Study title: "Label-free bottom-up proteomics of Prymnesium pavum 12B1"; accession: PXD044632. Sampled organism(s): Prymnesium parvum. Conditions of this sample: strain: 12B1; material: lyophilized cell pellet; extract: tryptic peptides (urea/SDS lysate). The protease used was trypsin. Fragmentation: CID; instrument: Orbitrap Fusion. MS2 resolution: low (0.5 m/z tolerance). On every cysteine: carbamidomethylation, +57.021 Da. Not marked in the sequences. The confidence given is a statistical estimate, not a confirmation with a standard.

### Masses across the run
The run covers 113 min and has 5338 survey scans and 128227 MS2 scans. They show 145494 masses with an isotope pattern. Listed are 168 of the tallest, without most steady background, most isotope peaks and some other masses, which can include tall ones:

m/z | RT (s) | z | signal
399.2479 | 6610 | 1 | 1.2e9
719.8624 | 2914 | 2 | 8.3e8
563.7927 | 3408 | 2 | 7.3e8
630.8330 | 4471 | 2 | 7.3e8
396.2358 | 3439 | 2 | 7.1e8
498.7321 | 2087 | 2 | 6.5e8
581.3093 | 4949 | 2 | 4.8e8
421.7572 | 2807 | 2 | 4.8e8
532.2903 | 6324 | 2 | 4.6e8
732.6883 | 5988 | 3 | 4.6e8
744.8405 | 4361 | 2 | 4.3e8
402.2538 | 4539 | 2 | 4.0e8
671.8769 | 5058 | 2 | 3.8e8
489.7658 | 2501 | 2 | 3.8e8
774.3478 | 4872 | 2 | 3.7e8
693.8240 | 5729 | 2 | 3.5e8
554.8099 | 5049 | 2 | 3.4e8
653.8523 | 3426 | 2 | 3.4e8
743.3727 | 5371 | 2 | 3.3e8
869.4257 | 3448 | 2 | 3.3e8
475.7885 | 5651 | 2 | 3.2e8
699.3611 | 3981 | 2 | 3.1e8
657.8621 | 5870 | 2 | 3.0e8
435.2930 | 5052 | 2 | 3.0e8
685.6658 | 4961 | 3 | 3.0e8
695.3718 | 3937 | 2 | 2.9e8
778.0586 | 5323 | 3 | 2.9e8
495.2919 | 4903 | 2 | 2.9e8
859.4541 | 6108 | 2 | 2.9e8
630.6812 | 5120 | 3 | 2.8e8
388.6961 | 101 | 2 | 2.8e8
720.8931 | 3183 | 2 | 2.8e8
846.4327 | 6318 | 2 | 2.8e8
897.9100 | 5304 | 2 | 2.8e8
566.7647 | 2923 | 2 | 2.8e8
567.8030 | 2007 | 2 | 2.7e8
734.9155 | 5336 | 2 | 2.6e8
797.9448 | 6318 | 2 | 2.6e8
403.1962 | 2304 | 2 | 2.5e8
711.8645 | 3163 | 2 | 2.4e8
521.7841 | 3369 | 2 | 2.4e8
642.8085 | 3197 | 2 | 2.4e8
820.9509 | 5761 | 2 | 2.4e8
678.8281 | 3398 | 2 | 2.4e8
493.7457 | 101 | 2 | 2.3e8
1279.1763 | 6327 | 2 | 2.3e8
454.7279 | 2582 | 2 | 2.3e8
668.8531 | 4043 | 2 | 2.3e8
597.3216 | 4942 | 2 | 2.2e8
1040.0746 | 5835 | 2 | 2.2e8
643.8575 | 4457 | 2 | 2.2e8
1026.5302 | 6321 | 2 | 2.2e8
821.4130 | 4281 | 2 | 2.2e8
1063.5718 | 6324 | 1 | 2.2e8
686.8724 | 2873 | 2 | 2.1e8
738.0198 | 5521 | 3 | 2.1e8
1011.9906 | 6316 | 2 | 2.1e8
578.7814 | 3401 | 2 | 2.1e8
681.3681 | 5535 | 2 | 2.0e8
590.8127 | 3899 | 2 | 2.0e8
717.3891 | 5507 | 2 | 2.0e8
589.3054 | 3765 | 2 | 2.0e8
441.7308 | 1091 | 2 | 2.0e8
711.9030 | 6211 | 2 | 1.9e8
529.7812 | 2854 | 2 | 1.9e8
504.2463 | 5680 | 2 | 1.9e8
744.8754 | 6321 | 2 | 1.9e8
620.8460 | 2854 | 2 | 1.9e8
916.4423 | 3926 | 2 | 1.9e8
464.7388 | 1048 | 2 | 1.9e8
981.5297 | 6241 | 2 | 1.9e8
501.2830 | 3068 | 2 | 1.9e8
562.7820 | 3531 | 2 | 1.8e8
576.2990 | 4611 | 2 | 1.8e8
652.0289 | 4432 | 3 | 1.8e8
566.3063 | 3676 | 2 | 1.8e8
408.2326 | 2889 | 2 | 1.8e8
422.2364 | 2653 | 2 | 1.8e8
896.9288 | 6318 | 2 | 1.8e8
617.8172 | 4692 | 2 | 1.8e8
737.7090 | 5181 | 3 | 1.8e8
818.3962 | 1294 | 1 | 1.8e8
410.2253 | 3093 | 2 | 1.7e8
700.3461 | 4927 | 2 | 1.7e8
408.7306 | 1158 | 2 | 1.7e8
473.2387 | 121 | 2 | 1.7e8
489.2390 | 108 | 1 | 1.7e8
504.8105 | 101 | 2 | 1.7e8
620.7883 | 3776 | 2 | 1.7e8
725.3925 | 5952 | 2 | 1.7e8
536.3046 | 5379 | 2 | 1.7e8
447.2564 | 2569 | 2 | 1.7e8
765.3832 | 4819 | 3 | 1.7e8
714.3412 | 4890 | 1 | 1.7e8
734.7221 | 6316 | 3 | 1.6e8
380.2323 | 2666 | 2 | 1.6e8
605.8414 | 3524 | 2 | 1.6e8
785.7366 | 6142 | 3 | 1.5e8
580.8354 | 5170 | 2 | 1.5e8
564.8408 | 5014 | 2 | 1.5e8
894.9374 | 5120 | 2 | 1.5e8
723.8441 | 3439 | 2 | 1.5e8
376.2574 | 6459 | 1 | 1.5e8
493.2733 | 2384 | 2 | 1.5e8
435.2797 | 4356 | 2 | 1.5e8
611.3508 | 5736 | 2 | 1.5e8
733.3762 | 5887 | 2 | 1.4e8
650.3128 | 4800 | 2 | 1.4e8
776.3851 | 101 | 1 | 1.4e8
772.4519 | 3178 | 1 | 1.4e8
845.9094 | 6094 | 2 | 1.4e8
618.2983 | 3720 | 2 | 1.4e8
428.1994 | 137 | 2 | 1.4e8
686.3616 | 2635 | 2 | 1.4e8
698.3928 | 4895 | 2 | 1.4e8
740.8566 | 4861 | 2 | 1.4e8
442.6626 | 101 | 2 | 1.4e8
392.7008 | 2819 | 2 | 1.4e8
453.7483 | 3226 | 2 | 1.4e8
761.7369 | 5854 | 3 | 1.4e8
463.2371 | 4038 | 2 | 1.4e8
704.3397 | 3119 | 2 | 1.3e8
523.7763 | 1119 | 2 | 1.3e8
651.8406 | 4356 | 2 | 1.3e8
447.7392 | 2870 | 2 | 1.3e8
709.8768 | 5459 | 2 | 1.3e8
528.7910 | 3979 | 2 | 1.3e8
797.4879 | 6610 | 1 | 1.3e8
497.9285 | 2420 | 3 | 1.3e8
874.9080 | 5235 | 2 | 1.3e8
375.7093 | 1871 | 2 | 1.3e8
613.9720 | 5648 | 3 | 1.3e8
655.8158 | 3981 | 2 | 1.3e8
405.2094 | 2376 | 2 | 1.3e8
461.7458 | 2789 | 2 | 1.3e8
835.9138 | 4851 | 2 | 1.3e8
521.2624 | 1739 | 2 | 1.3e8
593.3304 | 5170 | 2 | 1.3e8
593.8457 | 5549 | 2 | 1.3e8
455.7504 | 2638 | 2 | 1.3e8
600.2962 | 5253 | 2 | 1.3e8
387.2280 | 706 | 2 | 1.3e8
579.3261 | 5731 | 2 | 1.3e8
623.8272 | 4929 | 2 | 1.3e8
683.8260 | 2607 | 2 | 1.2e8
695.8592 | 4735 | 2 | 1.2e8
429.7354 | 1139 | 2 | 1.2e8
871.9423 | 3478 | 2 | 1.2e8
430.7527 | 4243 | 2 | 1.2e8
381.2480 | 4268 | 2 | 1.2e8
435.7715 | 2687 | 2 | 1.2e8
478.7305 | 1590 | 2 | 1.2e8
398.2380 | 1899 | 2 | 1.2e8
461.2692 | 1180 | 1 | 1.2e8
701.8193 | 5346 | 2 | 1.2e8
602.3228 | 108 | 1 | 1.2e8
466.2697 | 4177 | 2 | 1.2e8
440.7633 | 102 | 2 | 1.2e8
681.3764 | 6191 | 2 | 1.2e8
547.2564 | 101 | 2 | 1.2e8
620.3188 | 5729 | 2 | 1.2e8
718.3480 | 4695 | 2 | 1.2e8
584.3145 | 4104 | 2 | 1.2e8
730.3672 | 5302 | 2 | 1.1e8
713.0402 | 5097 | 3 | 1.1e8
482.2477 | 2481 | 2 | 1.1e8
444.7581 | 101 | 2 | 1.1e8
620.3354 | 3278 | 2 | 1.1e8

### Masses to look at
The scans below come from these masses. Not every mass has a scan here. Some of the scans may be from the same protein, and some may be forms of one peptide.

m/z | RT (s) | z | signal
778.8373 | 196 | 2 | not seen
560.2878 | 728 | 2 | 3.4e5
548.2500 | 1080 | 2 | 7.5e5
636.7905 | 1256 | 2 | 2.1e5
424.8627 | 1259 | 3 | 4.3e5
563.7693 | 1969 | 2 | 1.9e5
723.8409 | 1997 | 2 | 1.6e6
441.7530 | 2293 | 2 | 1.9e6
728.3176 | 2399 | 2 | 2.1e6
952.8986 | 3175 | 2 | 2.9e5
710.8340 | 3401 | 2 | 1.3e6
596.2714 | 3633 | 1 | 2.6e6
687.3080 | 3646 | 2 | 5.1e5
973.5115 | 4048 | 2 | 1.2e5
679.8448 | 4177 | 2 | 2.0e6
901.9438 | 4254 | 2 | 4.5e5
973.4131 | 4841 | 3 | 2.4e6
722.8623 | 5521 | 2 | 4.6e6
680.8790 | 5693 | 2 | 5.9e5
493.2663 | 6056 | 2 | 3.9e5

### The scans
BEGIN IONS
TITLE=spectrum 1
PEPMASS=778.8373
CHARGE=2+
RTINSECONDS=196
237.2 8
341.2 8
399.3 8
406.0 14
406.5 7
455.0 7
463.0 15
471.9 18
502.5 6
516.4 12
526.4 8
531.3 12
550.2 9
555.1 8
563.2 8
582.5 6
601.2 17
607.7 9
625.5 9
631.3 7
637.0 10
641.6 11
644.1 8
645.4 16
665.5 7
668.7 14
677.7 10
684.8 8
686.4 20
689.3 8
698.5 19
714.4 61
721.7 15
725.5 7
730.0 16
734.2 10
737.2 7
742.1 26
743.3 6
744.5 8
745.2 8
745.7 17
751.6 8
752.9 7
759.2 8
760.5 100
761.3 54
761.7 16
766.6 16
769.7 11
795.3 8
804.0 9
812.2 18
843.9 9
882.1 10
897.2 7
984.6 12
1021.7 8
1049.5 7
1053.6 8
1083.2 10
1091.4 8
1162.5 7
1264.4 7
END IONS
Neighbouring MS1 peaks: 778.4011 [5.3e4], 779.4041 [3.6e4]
Possible sequences:
- GHAECEQPNASTQK | 45%
- something unlisted | 55%
Fragment assignments: 463.0 [y4], 555.1 [b5], 631.3 [y6-NH3], 745.2 [y7], 769.7 [precursor-H2O++], 795.3 [b7-NH3], 812.2 [b7], 1162.5 [y10], 1264.4 [b12-H2O]

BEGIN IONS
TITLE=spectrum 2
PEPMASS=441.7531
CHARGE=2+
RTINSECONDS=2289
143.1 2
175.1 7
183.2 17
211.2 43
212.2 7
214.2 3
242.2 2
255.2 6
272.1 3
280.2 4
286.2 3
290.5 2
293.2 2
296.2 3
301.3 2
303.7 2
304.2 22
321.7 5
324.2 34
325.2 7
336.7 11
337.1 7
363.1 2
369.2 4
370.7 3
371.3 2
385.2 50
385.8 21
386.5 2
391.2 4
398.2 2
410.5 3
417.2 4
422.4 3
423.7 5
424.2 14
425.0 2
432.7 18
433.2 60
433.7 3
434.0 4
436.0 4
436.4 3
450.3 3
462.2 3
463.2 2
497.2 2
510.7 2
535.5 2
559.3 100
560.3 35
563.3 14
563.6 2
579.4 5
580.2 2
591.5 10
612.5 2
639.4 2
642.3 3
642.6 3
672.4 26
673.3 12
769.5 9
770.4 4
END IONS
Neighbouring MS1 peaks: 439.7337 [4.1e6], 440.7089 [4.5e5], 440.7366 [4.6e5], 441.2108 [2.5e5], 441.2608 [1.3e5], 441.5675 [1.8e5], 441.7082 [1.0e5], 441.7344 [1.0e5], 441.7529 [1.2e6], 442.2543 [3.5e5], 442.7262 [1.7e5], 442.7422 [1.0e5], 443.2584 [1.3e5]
Possible sequences:
- IPIPASER | 99%
Fragment assignments: 175.1 [y1], 183.2 [a2], 211.2 [b2], 286.2 [y2-H2O], 296.2 [a3], 304.2 [y2], 324.2 [b3], 336.7 [y6++], 385.2 [y7++], 391.2 [y3], 433.2 [precursor-H2O++], 462.2 [y4], 559.3 [y5], 560.3 [y5 13C], 579.4 [b6], 580.2 [b6 13C], 672.4 [y6], 673.3 [y6 13C], 769.5 [y7], 770.4 [y7 13C]

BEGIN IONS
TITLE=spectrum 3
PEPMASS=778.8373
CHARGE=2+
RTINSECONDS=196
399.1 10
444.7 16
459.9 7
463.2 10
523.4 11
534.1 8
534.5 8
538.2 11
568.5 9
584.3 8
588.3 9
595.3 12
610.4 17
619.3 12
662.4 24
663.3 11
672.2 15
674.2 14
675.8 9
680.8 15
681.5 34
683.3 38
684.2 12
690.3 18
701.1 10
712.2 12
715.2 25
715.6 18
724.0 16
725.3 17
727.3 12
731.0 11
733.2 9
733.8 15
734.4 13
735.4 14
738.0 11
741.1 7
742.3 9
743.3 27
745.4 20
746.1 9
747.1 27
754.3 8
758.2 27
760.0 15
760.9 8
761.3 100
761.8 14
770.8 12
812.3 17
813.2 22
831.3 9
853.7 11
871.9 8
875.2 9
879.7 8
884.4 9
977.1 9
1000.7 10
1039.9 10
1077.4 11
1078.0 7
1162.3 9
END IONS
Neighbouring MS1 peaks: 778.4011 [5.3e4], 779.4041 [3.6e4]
Possible sequences:
- GHAECEQPNASTQK | 80%
- something unlisted | 20%
Fragment assignments: 463.2 [y4], 534.1 [y5], 681.5 [y12++], 745.4 [y7], 812.3 [b7], 1077.4 [b10-NH3], 1162.3 [y10]

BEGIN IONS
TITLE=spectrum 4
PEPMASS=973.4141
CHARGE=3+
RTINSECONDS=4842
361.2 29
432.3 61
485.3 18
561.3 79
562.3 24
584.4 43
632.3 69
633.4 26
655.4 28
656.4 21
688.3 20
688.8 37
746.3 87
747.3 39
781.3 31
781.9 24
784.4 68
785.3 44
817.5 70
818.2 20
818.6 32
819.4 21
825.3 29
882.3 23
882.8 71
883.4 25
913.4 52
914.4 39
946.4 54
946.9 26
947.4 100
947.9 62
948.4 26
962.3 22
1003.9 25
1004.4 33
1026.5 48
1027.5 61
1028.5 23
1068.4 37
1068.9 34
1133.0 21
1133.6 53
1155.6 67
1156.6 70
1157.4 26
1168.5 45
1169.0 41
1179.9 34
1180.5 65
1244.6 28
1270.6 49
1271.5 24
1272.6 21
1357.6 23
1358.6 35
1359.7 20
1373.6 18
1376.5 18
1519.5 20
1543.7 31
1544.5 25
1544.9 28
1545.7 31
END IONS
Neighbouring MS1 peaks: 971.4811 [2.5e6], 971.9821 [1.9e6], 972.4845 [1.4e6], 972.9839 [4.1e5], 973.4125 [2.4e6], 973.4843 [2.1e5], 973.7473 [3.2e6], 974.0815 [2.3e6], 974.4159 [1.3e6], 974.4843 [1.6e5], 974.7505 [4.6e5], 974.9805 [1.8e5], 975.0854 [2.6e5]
Possible sequences: no confident match

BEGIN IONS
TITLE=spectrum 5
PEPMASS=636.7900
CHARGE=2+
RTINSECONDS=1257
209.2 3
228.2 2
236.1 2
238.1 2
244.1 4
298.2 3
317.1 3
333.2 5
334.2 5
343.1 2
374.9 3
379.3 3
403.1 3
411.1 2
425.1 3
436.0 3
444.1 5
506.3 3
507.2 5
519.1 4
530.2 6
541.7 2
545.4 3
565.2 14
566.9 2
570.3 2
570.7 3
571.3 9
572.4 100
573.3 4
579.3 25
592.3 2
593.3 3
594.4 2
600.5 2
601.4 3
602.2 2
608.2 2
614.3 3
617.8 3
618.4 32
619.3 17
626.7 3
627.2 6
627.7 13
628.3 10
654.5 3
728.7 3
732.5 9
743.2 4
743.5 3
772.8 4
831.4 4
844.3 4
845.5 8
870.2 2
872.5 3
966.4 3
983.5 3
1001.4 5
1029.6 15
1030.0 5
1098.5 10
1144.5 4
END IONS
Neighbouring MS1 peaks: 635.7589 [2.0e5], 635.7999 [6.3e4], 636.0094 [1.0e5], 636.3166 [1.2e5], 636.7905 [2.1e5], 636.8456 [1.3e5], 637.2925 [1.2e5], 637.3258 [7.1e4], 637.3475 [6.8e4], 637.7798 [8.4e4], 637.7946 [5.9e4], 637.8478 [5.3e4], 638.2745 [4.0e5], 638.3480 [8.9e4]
Possible sequences:
- DREEPNEIDR | 99%
Fragment assignments: 244.1 [a2], 403.1 [y3], 530.2 [b4], 579.3 [y9++], 627.2 [b5], 627.7 [precursor-H2O++], 743.2 [y6], 870.2 [b7], 872.5 [y7], 966.4 [b8-NH3], 1001.4 [y8], 1098.5 [b9]

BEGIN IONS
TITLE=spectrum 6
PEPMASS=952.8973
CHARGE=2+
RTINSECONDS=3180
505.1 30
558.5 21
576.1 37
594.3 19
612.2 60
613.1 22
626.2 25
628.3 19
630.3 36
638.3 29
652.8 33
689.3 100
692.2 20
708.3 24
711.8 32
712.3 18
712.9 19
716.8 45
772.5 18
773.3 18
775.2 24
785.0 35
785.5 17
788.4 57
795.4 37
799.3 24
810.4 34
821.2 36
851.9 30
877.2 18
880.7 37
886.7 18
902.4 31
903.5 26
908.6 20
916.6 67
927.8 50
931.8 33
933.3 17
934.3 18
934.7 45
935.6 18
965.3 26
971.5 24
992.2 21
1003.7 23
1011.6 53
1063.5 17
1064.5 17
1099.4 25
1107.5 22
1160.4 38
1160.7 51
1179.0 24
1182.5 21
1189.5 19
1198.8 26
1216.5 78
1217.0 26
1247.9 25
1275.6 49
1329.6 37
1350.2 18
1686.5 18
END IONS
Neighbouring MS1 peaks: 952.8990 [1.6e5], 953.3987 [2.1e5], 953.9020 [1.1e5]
Possible sequences:
- EGEENADDEGAVLADGGEK | 90%
Fragment assignments: 505.1 [y5], 576.1 [y6], 612.2 [b6-H2O], 630.3 [b6], 638.3 [y13++], 689.3 [y7], 788.4 [y8], 795.4 [y16++], 916.6 [y10], 971.5 [b9-H2O], 1099.4 [b11-H2O], 1160.7 [y12], 1216.5 [b12], 1275.6 [y13], 1329.6 [b13]

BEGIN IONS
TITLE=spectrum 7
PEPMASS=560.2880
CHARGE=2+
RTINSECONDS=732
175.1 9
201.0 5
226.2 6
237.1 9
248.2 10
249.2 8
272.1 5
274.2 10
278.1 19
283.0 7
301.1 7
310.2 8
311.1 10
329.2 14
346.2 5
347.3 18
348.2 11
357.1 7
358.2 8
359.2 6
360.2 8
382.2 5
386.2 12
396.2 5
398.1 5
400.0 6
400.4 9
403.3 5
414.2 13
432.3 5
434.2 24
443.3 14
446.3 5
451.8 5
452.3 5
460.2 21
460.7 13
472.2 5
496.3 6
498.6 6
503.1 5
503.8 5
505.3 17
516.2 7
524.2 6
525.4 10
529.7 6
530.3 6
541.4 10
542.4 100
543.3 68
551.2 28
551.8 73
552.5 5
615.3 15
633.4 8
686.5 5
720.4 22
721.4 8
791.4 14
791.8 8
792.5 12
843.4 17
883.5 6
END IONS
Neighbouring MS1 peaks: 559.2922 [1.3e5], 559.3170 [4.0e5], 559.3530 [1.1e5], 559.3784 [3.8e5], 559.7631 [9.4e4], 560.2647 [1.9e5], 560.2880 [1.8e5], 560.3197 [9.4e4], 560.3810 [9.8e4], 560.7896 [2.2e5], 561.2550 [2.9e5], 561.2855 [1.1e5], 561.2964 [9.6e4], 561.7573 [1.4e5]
Possible sequences:
- LSQASQASTAR | 99%
Fragment assignments: 175.1 [y1], 201.0 [b2], 301.1 [a3], 311.1 [b3-H2O], 329.2 [b3], 347.3 [y3], 382.2 [b4-H2O], 396.2 [y8++], 400.4 [b4], 434.2 [y4], 460.2 [y9++], 503.8 [y10++], 505.3 [y5], 551.8 [precursor-H2O++], 615.3 [b6], 633.4 [y6], 720.4 [y7], 721.4 [y7 13C], 791.4 [y8]

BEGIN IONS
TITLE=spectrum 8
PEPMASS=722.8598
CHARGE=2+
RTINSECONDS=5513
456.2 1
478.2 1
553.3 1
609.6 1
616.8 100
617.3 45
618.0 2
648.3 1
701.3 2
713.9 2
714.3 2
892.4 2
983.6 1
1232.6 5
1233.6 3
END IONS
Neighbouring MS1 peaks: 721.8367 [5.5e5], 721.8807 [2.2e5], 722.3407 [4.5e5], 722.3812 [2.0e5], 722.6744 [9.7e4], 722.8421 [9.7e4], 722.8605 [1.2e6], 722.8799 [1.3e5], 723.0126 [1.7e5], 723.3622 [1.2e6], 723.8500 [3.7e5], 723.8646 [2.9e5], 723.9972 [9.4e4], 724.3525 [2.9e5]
Possible sequences:
- VIPGWDEGIATMR | 90%
Fragment assignments: 478.2 [y4], 553.3 [b5], 616.8 [y11++], 713.9 [precursor-H2O++], 892.4 [y8], 1232.6 [y11], 1233.6 [y11 13C]

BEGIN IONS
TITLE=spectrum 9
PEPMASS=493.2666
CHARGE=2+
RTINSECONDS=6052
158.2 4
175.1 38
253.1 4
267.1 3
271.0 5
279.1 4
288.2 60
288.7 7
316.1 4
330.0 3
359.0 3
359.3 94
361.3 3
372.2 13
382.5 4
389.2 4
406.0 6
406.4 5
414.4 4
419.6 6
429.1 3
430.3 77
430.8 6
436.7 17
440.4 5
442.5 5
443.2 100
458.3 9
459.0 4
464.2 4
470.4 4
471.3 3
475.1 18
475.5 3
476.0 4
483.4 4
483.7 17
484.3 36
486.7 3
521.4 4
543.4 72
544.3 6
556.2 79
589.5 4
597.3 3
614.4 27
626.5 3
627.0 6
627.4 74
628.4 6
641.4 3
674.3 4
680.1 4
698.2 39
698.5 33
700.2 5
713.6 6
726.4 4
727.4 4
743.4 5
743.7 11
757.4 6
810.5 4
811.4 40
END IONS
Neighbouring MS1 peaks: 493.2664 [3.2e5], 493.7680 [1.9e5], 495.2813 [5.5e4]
Possible sequences:
- (+42.01)-AEEALAALR | 99%
Fragment assignments: 158.2 [y1-NH3], 175.1 [y1], 288.2 [y2], 359.3 [y3], 372.2 [b3], 430.3 [y4], 436.7 [y8++], 443.2 [b4], 484.3 [precursor-H2O++], 543.4 [y5], 544.3 [y5 13C], 556.2 [b5], 614.4 [y6], 627.4 [b6], 628.4 [b6 13C], 698.2 [b7], 726.4 [y7-NH3], 743.7 [y7], 811.4 [b8]

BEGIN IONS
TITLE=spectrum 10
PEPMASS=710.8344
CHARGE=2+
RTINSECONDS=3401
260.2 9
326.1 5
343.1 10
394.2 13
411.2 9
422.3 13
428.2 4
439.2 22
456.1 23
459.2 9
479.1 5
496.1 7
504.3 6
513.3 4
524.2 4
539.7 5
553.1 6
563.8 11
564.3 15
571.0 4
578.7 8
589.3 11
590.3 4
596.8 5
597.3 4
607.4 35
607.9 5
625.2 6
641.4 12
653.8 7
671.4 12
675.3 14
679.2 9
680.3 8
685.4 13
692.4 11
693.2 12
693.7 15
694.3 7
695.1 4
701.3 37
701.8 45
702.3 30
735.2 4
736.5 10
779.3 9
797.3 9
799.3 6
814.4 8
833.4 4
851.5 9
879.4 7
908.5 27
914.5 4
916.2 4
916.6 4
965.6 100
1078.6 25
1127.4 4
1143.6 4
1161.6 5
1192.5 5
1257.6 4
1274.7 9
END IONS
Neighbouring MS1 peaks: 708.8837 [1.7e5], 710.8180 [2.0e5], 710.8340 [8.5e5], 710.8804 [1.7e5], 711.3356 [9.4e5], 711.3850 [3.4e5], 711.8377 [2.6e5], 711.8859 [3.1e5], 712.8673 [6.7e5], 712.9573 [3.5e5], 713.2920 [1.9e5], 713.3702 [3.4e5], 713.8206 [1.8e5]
Possible sequences:
- NGGNLGGDEPSYLK | 99%
Fragment assignments: 260.2 [y2], 326.1 [b4-NH3], 343.1 [b4], 428.2 [a5], 439.2 [b5-NH3], 496.1 [b6-NH3], 513.3 [b6], 589.3 [y5-H2O], 590.3 [y5-H2O 13C], 596.8 [y11++], 607.4 [y5], 653.8 [y13++], 685.4 [b8], 701.8 [precursor-H2O++], 736.5 [y6], 814.4 [b9], 833.4 [y7-H2O], 851.5 [y7], 908.5 [y8], 965.6 [y9], 1078.6 [y10], 1143.6 [b12-H2O], 1161.6 [b12], 1257.6 [b13-NH3], 1274.7 [b13]

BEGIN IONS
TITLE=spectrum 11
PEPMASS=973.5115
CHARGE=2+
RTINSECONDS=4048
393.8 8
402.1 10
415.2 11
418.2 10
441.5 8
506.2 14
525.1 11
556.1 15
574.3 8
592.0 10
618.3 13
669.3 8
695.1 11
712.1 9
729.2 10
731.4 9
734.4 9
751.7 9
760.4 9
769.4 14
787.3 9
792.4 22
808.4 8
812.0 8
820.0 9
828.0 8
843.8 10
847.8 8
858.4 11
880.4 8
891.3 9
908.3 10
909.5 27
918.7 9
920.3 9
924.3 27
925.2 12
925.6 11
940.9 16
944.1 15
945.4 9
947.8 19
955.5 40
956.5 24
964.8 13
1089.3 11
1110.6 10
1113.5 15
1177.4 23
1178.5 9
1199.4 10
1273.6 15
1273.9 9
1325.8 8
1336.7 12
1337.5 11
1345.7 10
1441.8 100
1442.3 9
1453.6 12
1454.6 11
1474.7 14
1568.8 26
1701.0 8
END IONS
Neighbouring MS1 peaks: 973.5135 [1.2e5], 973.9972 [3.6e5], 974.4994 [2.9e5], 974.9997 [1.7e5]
Possible sequences:
- YRDVSIGSGELPAQGAVVK | 90%
Fragment assignments: 418.2 [b3-NH3], 506.2 [a4 or y10++], 734.4 [b6], 769.4 [y8], 964.8 [precursor-H2O++], 1177.4 [b11], 1178.5 [b11 13C], 1325.8 [y14], 1345.7 [b13], 1701.0 [b17]

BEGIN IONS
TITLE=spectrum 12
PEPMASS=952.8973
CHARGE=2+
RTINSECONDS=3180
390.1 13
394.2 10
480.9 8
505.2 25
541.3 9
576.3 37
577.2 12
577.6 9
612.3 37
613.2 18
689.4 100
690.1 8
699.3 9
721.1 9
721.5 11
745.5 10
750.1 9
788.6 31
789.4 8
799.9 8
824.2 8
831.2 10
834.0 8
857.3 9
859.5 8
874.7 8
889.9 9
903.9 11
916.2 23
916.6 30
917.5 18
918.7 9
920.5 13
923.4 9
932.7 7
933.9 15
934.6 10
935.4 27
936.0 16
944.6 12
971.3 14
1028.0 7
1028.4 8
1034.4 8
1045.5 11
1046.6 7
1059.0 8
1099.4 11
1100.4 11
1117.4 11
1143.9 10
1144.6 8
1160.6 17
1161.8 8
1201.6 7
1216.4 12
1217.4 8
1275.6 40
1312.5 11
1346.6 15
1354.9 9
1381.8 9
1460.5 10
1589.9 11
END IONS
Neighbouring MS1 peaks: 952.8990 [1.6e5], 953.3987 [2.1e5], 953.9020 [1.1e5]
Same precursor as scan 6 and at about the same time. Shared peaks include scan 6's b12, y5, y6, y7, y8, y12 and y13.
Possible sequences:
- EGEENADDEGAVLADGGEK | 99%
Fragment assignments: 390.1 [y4], 505.2 [y5], 576.3 [y6], 577.2 [y6 13C], 612.3 [b6-H2O], 689.4 [y7], 788.6 [y8], 789.4 [y8 13C], 859.5 [y9], 971.3 [b9-H2O], 1028.4 [b10-H2O], 1045.5 [y11], 1046.6 [y11 13C], 1099.4 [b11-H2O], 1117.4 [b11], 1160.6 [y12], 1161.8 [y12 13C], 1216.4 [b12], 1217.4 [b12 13C], 1275.6 [y13], 1312.5 [b13-NH3], 1346.6 [y14]

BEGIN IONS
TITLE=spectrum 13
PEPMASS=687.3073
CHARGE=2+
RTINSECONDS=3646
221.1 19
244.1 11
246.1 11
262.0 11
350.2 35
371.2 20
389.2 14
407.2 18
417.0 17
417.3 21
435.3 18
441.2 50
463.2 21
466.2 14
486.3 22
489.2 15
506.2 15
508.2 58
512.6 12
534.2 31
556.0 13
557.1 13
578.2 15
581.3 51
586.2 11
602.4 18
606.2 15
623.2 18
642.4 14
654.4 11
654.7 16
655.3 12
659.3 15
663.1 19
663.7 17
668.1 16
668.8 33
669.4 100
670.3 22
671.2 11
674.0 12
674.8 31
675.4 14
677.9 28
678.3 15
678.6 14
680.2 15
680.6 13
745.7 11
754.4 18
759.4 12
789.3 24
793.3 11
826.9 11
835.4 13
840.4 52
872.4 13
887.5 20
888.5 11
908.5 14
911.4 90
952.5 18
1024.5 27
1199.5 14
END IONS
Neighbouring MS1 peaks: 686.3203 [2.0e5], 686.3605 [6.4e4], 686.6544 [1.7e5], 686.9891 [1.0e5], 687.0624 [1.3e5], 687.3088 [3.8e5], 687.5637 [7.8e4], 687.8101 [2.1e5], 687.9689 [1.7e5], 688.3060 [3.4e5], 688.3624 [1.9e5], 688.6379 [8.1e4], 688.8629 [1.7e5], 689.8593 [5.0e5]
Possible sequences:
- YGEIACVDYQR | 99%
Fragment assignments: 221.1 [b2], 350.2 [b3], 435.3 [a4], 463.2 [b4], 466.2 [y3], 506.2 [a5], 534.2 [b5], 581.3 [y4], 678.3 [precursor-H2O++], 680.2 [y5], 793.3 [b7], 840.4 [y6], 908.5 [b8], 911.4 [y7], 1024.5 [y8], 1199.5 [b10]

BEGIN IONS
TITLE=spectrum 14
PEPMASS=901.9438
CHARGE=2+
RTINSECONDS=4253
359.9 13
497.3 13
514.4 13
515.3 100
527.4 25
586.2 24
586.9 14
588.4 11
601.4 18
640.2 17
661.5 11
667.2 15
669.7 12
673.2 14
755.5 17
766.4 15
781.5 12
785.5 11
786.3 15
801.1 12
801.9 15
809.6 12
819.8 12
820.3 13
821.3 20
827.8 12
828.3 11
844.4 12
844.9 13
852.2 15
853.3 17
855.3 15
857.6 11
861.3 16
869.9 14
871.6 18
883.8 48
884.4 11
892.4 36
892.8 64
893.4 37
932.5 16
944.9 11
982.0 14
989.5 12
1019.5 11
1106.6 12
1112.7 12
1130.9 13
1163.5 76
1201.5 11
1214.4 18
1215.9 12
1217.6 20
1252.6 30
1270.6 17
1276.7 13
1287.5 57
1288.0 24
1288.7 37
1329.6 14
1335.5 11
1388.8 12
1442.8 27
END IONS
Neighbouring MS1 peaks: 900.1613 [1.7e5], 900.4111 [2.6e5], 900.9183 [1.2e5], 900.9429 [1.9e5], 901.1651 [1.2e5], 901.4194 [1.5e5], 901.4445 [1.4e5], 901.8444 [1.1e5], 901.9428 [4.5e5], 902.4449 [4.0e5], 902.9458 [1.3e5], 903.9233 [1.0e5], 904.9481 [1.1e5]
Possible sequences:
- VDLAGAIGSSATSSAPEGGR | 99%
Fragment assignments: 497.3 [y5-H2O], 515.3 [y5], 527.4 [b6], 586.2 [y6], 640.2 [b7], 673.2 [y7], 766.4 [b9-H2O], 844.4 [y9-NH3], 853.3 [b10-H2O], 861.3 [y9], 871.6 [b10], 892.8 [precursor-H2O++], 932.5 [y10], 1019.5 [y11], 1106.6 [y12], 1112.7 [b13-H2O], 1163.5 [y13], 1217.6 [b14], 1270.6 [b15-H2O], 1276.7 [y14]

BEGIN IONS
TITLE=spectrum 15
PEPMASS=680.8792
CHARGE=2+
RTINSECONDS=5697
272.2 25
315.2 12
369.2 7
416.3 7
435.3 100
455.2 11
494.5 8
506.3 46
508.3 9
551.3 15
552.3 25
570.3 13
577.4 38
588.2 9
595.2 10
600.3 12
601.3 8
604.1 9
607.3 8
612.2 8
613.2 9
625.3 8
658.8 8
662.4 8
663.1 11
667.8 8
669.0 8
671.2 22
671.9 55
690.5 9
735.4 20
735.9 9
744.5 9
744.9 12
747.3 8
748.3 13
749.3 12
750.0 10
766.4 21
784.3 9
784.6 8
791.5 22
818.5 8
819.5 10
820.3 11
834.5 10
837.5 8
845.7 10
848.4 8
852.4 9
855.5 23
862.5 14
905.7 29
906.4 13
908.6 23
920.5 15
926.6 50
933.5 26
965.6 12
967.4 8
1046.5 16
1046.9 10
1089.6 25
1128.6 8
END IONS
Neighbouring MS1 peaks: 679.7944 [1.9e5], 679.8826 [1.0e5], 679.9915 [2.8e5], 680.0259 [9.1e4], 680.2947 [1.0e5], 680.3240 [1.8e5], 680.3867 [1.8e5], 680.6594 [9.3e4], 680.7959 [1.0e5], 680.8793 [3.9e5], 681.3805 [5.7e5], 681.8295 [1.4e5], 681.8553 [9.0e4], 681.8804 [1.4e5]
Possible sequences:
- NSILAATLAAYPR | 98%
Fragment assignments: 272.2 [y2], 315.2 [b3], 435.3 [y3], 506.3 [y4], 552.3 [b6-H2O], 570.3 [b6], 577.4 [y5], 671.9 [precursor-H2O++], 690.5 [y6], 766.4 [b8-H2O], 791.5 [y7], 837.5 [b9-H2O], 855.5 [b9], 862.5 [y8], 908.6 [b10-H2O], 926.6 [b10], 933.5 [y9], 1046.5 [y10], 1089.6 [b11]

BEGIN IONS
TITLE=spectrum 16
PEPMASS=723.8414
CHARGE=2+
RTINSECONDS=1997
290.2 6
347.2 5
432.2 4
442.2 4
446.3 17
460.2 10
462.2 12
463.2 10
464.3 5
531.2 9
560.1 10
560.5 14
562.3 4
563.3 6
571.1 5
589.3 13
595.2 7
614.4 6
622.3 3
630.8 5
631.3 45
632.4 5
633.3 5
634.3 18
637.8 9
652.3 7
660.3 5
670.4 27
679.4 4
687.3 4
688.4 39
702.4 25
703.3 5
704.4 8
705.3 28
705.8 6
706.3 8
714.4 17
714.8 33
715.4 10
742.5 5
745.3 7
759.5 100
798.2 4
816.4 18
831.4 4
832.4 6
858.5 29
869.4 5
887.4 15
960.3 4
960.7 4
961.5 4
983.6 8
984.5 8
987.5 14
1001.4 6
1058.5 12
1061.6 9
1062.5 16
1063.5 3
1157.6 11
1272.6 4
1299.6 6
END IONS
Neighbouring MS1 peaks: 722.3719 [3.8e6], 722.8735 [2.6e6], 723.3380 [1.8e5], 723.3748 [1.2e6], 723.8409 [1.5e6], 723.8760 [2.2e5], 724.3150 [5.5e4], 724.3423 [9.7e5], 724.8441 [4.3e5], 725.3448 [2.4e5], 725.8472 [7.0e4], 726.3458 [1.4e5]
Possible sequences:
- ATSEAEVGAANGVDR | 99%
Fragment assignments: 290.2 [y2], 432.2 [a5], 442.2 [b5-H2O], 446.3 [y4], 460.2 [b5], 560.5 [y5], 589.3 [b6], 614.4 [y6-NH3], 631.3 [y6], 632.4 [y6 13C], 637.8 [y13++], 660.3 [a7], 670.4 [b7-H2O], 688.4 [b7], 702.4 [y7], 703.3 [y7 13C], 714.8 [precursor-H2O++], 745.3 [b8], 759.5 [y8], 816.4 [b9], 858.5 [y9], 869.4 [b10-H2O], 887.4 [b10], 983.6 [b11-H2O], 984.5 [b11-NH3], 987.5 [y10], 1001.4 [b11], 1058.5 [y11 or b12], 1157.6 [b13], 1272.6 [b14]

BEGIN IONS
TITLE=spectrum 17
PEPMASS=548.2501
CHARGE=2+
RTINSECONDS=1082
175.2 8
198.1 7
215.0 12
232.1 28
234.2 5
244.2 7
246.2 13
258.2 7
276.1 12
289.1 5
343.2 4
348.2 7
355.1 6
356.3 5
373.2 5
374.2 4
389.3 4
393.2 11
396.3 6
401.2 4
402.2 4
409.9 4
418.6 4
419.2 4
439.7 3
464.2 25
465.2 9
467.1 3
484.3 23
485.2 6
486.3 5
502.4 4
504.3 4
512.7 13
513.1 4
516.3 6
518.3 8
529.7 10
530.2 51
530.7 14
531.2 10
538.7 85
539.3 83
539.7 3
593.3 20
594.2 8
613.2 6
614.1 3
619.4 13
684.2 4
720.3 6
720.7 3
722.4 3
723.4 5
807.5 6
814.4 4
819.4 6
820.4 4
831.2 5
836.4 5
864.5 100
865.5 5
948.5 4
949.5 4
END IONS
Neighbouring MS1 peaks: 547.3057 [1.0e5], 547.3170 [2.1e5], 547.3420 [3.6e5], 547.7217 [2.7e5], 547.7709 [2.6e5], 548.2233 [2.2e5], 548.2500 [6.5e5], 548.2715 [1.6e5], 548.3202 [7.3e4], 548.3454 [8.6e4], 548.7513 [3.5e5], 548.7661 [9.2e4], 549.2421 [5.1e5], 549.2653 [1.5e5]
Possible sequences:
- ACGSTTELEK | 99%
Fragment assignments: 232.1 [b2], 258.2 [y2-H2O], 276.1 [y2], 289.1 [b3], 348.2 [a4], 389.3 [y3], 512.7 [y9++], 518.3 [y4], 539.3 [precursor-H2O++], 619.4 [y5], 807.5 [y7], 820.4 [b8], 864.5 [y8], 865.5 [y8 13C], 949.5 [b9]

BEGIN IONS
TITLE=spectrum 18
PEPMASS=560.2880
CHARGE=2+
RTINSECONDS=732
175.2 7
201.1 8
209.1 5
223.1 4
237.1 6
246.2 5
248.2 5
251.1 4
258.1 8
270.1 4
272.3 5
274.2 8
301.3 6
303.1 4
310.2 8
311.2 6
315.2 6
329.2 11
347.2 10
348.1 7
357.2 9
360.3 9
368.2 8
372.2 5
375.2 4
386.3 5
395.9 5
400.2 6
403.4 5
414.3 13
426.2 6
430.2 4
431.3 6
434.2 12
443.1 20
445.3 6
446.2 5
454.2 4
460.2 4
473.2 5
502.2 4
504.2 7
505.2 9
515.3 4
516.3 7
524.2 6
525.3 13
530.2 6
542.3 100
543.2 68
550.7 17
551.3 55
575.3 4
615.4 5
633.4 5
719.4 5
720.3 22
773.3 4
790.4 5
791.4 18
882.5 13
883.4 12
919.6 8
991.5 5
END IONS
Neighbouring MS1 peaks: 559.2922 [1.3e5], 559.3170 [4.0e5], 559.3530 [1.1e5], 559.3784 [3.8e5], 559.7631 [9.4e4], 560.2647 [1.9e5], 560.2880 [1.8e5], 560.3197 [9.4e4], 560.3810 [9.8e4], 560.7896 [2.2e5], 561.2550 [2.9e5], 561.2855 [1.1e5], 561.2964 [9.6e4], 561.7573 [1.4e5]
The same precursor as scan 7 and at about the same time. The peaks in common include scan 7's b4, y1, y3, y4, y5, y6, y7 and y8.
Possible sequences:
- LSQASQASTAR | 99%
Fragment assignments: 175.2 [y1], 201.1 [b2], 246.2 [y2], 329.2 [b3], 347.2 [y3], 372.2 [a4], 400.2 [b4], 434.2 [y4], 505.2 [y5], 551.3 [precursor-H2O++], 633.4 [y6], 720.3 [y7], 791.4 [y8], 919.6 [y9]

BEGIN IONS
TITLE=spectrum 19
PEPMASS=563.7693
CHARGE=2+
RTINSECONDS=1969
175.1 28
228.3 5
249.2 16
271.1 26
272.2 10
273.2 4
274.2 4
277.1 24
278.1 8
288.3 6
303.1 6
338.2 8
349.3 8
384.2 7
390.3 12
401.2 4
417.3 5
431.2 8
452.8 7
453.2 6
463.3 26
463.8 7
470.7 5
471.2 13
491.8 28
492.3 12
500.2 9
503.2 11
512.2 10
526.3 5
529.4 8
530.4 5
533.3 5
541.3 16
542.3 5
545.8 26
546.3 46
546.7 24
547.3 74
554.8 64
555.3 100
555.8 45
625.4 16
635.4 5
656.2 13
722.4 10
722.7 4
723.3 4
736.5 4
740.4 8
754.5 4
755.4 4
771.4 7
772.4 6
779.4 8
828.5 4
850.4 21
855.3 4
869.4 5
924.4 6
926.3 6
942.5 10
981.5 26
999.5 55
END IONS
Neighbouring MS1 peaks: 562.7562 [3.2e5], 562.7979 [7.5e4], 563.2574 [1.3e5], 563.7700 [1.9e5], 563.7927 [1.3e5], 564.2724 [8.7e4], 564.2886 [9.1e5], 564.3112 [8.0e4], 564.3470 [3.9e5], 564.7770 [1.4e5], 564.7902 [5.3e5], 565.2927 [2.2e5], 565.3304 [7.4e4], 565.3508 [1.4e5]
Possible sequences:
- GSGPGPGWQQR | 95%
Fragment assignments: 175.1 [y1], 271.1 [a4], 303.1 [y2], 431.2 [y3], 453.2 [b6], 463.3 [y8++], 491.8 [y9++], 554.8 [precursor-H2O++], 771.4 [y6], 828.5 [y7], 924.4 [a10]

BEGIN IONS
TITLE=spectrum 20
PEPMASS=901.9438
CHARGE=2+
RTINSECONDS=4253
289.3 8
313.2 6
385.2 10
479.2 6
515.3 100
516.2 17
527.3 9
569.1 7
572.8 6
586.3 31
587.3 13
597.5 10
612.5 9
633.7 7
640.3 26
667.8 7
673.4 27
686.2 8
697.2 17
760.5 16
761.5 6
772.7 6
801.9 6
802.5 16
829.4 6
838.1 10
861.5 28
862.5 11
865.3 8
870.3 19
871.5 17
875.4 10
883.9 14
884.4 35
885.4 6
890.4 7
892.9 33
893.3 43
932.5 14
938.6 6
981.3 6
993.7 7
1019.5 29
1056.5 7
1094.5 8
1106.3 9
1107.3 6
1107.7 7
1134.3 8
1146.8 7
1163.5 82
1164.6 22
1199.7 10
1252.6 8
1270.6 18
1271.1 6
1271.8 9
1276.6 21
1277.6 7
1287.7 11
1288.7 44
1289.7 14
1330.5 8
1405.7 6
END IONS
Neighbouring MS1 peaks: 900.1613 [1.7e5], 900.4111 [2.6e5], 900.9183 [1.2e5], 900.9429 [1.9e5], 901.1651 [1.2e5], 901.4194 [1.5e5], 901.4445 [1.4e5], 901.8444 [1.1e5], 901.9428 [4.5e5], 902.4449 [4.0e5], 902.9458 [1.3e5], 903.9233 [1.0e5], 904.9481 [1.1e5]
The same precursor as scan 14 and at about the same time. Recurring here: that scan's y5, y6, y7, y9, y10, y11, y13 and y14.
Possible sequences:
- VDLAGAIGSSATSSAPEGGR | 99%
Fragment assignments: 289.3 [y3], 515.3 [y5], 516.2 [y5 13C], 527.3 [b6], 586.3 [y6], 587.3 [y6 13C], 640.3 [b7], 673.4 [y7], 760.5 [y8], 761.5 [y8 13C], 861.5 [y9], 862.5 [y9 13C], 893.3 [precursor-H2O++], 932.5 [y10], 1019.5 [y11], 1163.5 [y13], 1164.6 [y13 13C], 1199.7 [b14-H2O], 1270.6 [b15-H2O], 1276.6 [y14], 1277.6 [y14 13C], 1288.7 [b15], 1289.7 [b15 13C]

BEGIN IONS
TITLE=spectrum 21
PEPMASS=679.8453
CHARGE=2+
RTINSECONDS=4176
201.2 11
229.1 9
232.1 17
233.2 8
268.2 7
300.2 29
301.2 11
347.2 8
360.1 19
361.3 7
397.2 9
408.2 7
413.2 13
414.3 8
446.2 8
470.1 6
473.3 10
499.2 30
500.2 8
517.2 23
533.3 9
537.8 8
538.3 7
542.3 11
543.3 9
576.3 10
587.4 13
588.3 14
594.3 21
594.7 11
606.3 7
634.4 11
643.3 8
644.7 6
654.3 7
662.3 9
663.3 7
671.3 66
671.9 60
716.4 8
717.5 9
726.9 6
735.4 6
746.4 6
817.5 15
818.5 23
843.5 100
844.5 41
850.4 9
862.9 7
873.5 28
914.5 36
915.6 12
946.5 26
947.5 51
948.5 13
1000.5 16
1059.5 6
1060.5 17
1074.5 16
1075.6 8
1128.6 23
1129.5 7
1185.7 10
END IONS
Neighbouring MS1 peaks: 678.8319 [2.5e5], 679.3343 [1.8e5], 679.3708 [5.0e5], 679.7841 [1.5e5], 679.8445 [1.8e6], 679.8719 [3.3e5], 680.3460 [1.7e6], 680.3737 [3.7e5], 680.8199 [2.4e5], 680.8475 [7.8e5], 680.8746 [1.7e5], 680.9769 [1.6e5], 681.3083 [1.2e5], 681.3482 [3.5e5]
Possible sequences:
- DLAIETENLQGR | 99%
Fragment assignments: 201.2 [a2], 229.1 [b2], 232.1 [y2], 300.2 [b3], 360.1 [y3], 413.2 [b4], 473.3 [y4], 542.3 [b5], 587.4 [y5], 643.3 [b6], 716.4 [y6], 817.5 [y7], 946.5 [y8], 1059.5 [y9]

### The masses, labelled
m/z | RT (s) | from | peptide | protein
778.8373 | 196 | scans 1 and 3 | GHAECEQPNASTQK (uncertain) | Phospholipid-transporting ATPase (A0AB34ITL4), if the peptide is right
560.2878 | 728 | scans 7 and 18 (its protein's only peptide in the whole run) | LSQASQASTAR | WW domain-containing protein (A0AB34JCV9) (rests on one peptide)
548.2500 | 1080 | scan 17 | ACGSTTELEK | Phospholipid-transporting ATPase (A0AB34ITL4)
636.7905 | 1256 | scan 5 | DREEPNEIDR | Phospholipid-transporting ATPase (A0AB34ITL4)
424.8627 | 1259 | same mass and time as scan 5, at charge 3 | DREEPNEIDR | Phospholipid-transporting ATPase (A0AB34ITL4)
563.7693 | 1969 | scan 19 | GSGPGPGWQQR | RRM domain-containing protein (A0AB34JX81)
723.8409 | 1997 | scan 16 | ATSEAEVGAANGVDR | Phospholipid-transporting ATPase (A0AB34ITL4)
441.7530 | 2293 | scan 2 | IPIPASER | Phospholipid-transporting ATPase (A0AB34ITL4)
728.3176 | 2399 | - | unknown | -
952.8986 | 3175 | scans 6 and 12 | EGEENADDEGAVLADGGEK | La-related protein 7 (A0AB34J6Y4)
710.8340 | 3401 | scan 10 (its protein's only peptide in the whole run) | NGGNLGGDEPSYLK | Protochlorophyllide reductase (A0AB34JIZ8) (rests on one peptide)
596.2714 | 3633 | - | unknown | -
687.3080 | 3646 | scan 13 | YGEIACVDYQR | La-related protein 7 (A0AB34J6Y4)
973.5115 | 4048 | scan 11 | YRDVSIGSGELPAQGAVVK | peptidylprolyl isomerase (A0AB34IKX2)
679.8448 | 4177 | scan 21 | DLAIETENLQGR | Phospholipid-transporting ATPase (A0AB34ITL4)
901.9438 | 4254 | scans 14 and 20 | VDLAGAIGSSATSSAPEGGR | RRM domain-containing protein (A0AB34JX81)
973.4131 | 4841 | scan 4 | unknown | -
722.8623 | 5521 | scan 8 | VIPGWDEGIATMR | peptidylprolyl isomerase (A0AB34IKX2)
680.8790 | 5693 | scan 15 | NSILAATLAAYPR | La-related protein 7 (A0AB34J6Y4)
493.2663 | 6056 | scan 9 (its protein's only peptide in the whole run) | (+42.01)-AEEALAALR | Uncharacterized protein (A0AB34IAJ3) (rests on one peptide)

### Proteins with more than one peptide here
- Scans 2, 5, 16, 17 and 21: 5 peptides of Phospholipid-transporting ATPase (AB1Y20_008228, A0AB34ITL4). These scans cover residues 687-696, 698-707, 794-808, 1161-1172 and 1180-1187 of its 1206 residues. Scans 1 and 3 may belong here too.
- Scans 6, 12, 13 and 15: 3 peptides of La-related protein 7 (AB1Y20_004022, A0AB34J6Y4). These scans cover residues 35-47, 424-442 and 472-482 of its 580 residues.
- Scans 8 and 11: 2 peptides of peptidylprolyl isomerase (AB1Y20_012516, A0AB34IKX2). These scans cover residues 53-71 and 103-115 of its 198 residues.
- Scans 14, 19 and 20: 2 peptides of RRM domain-containing protein (AB1Y20_015026, A0AB34JX81). These scans cover residues 192-211 and 315-325 of its 400 residues.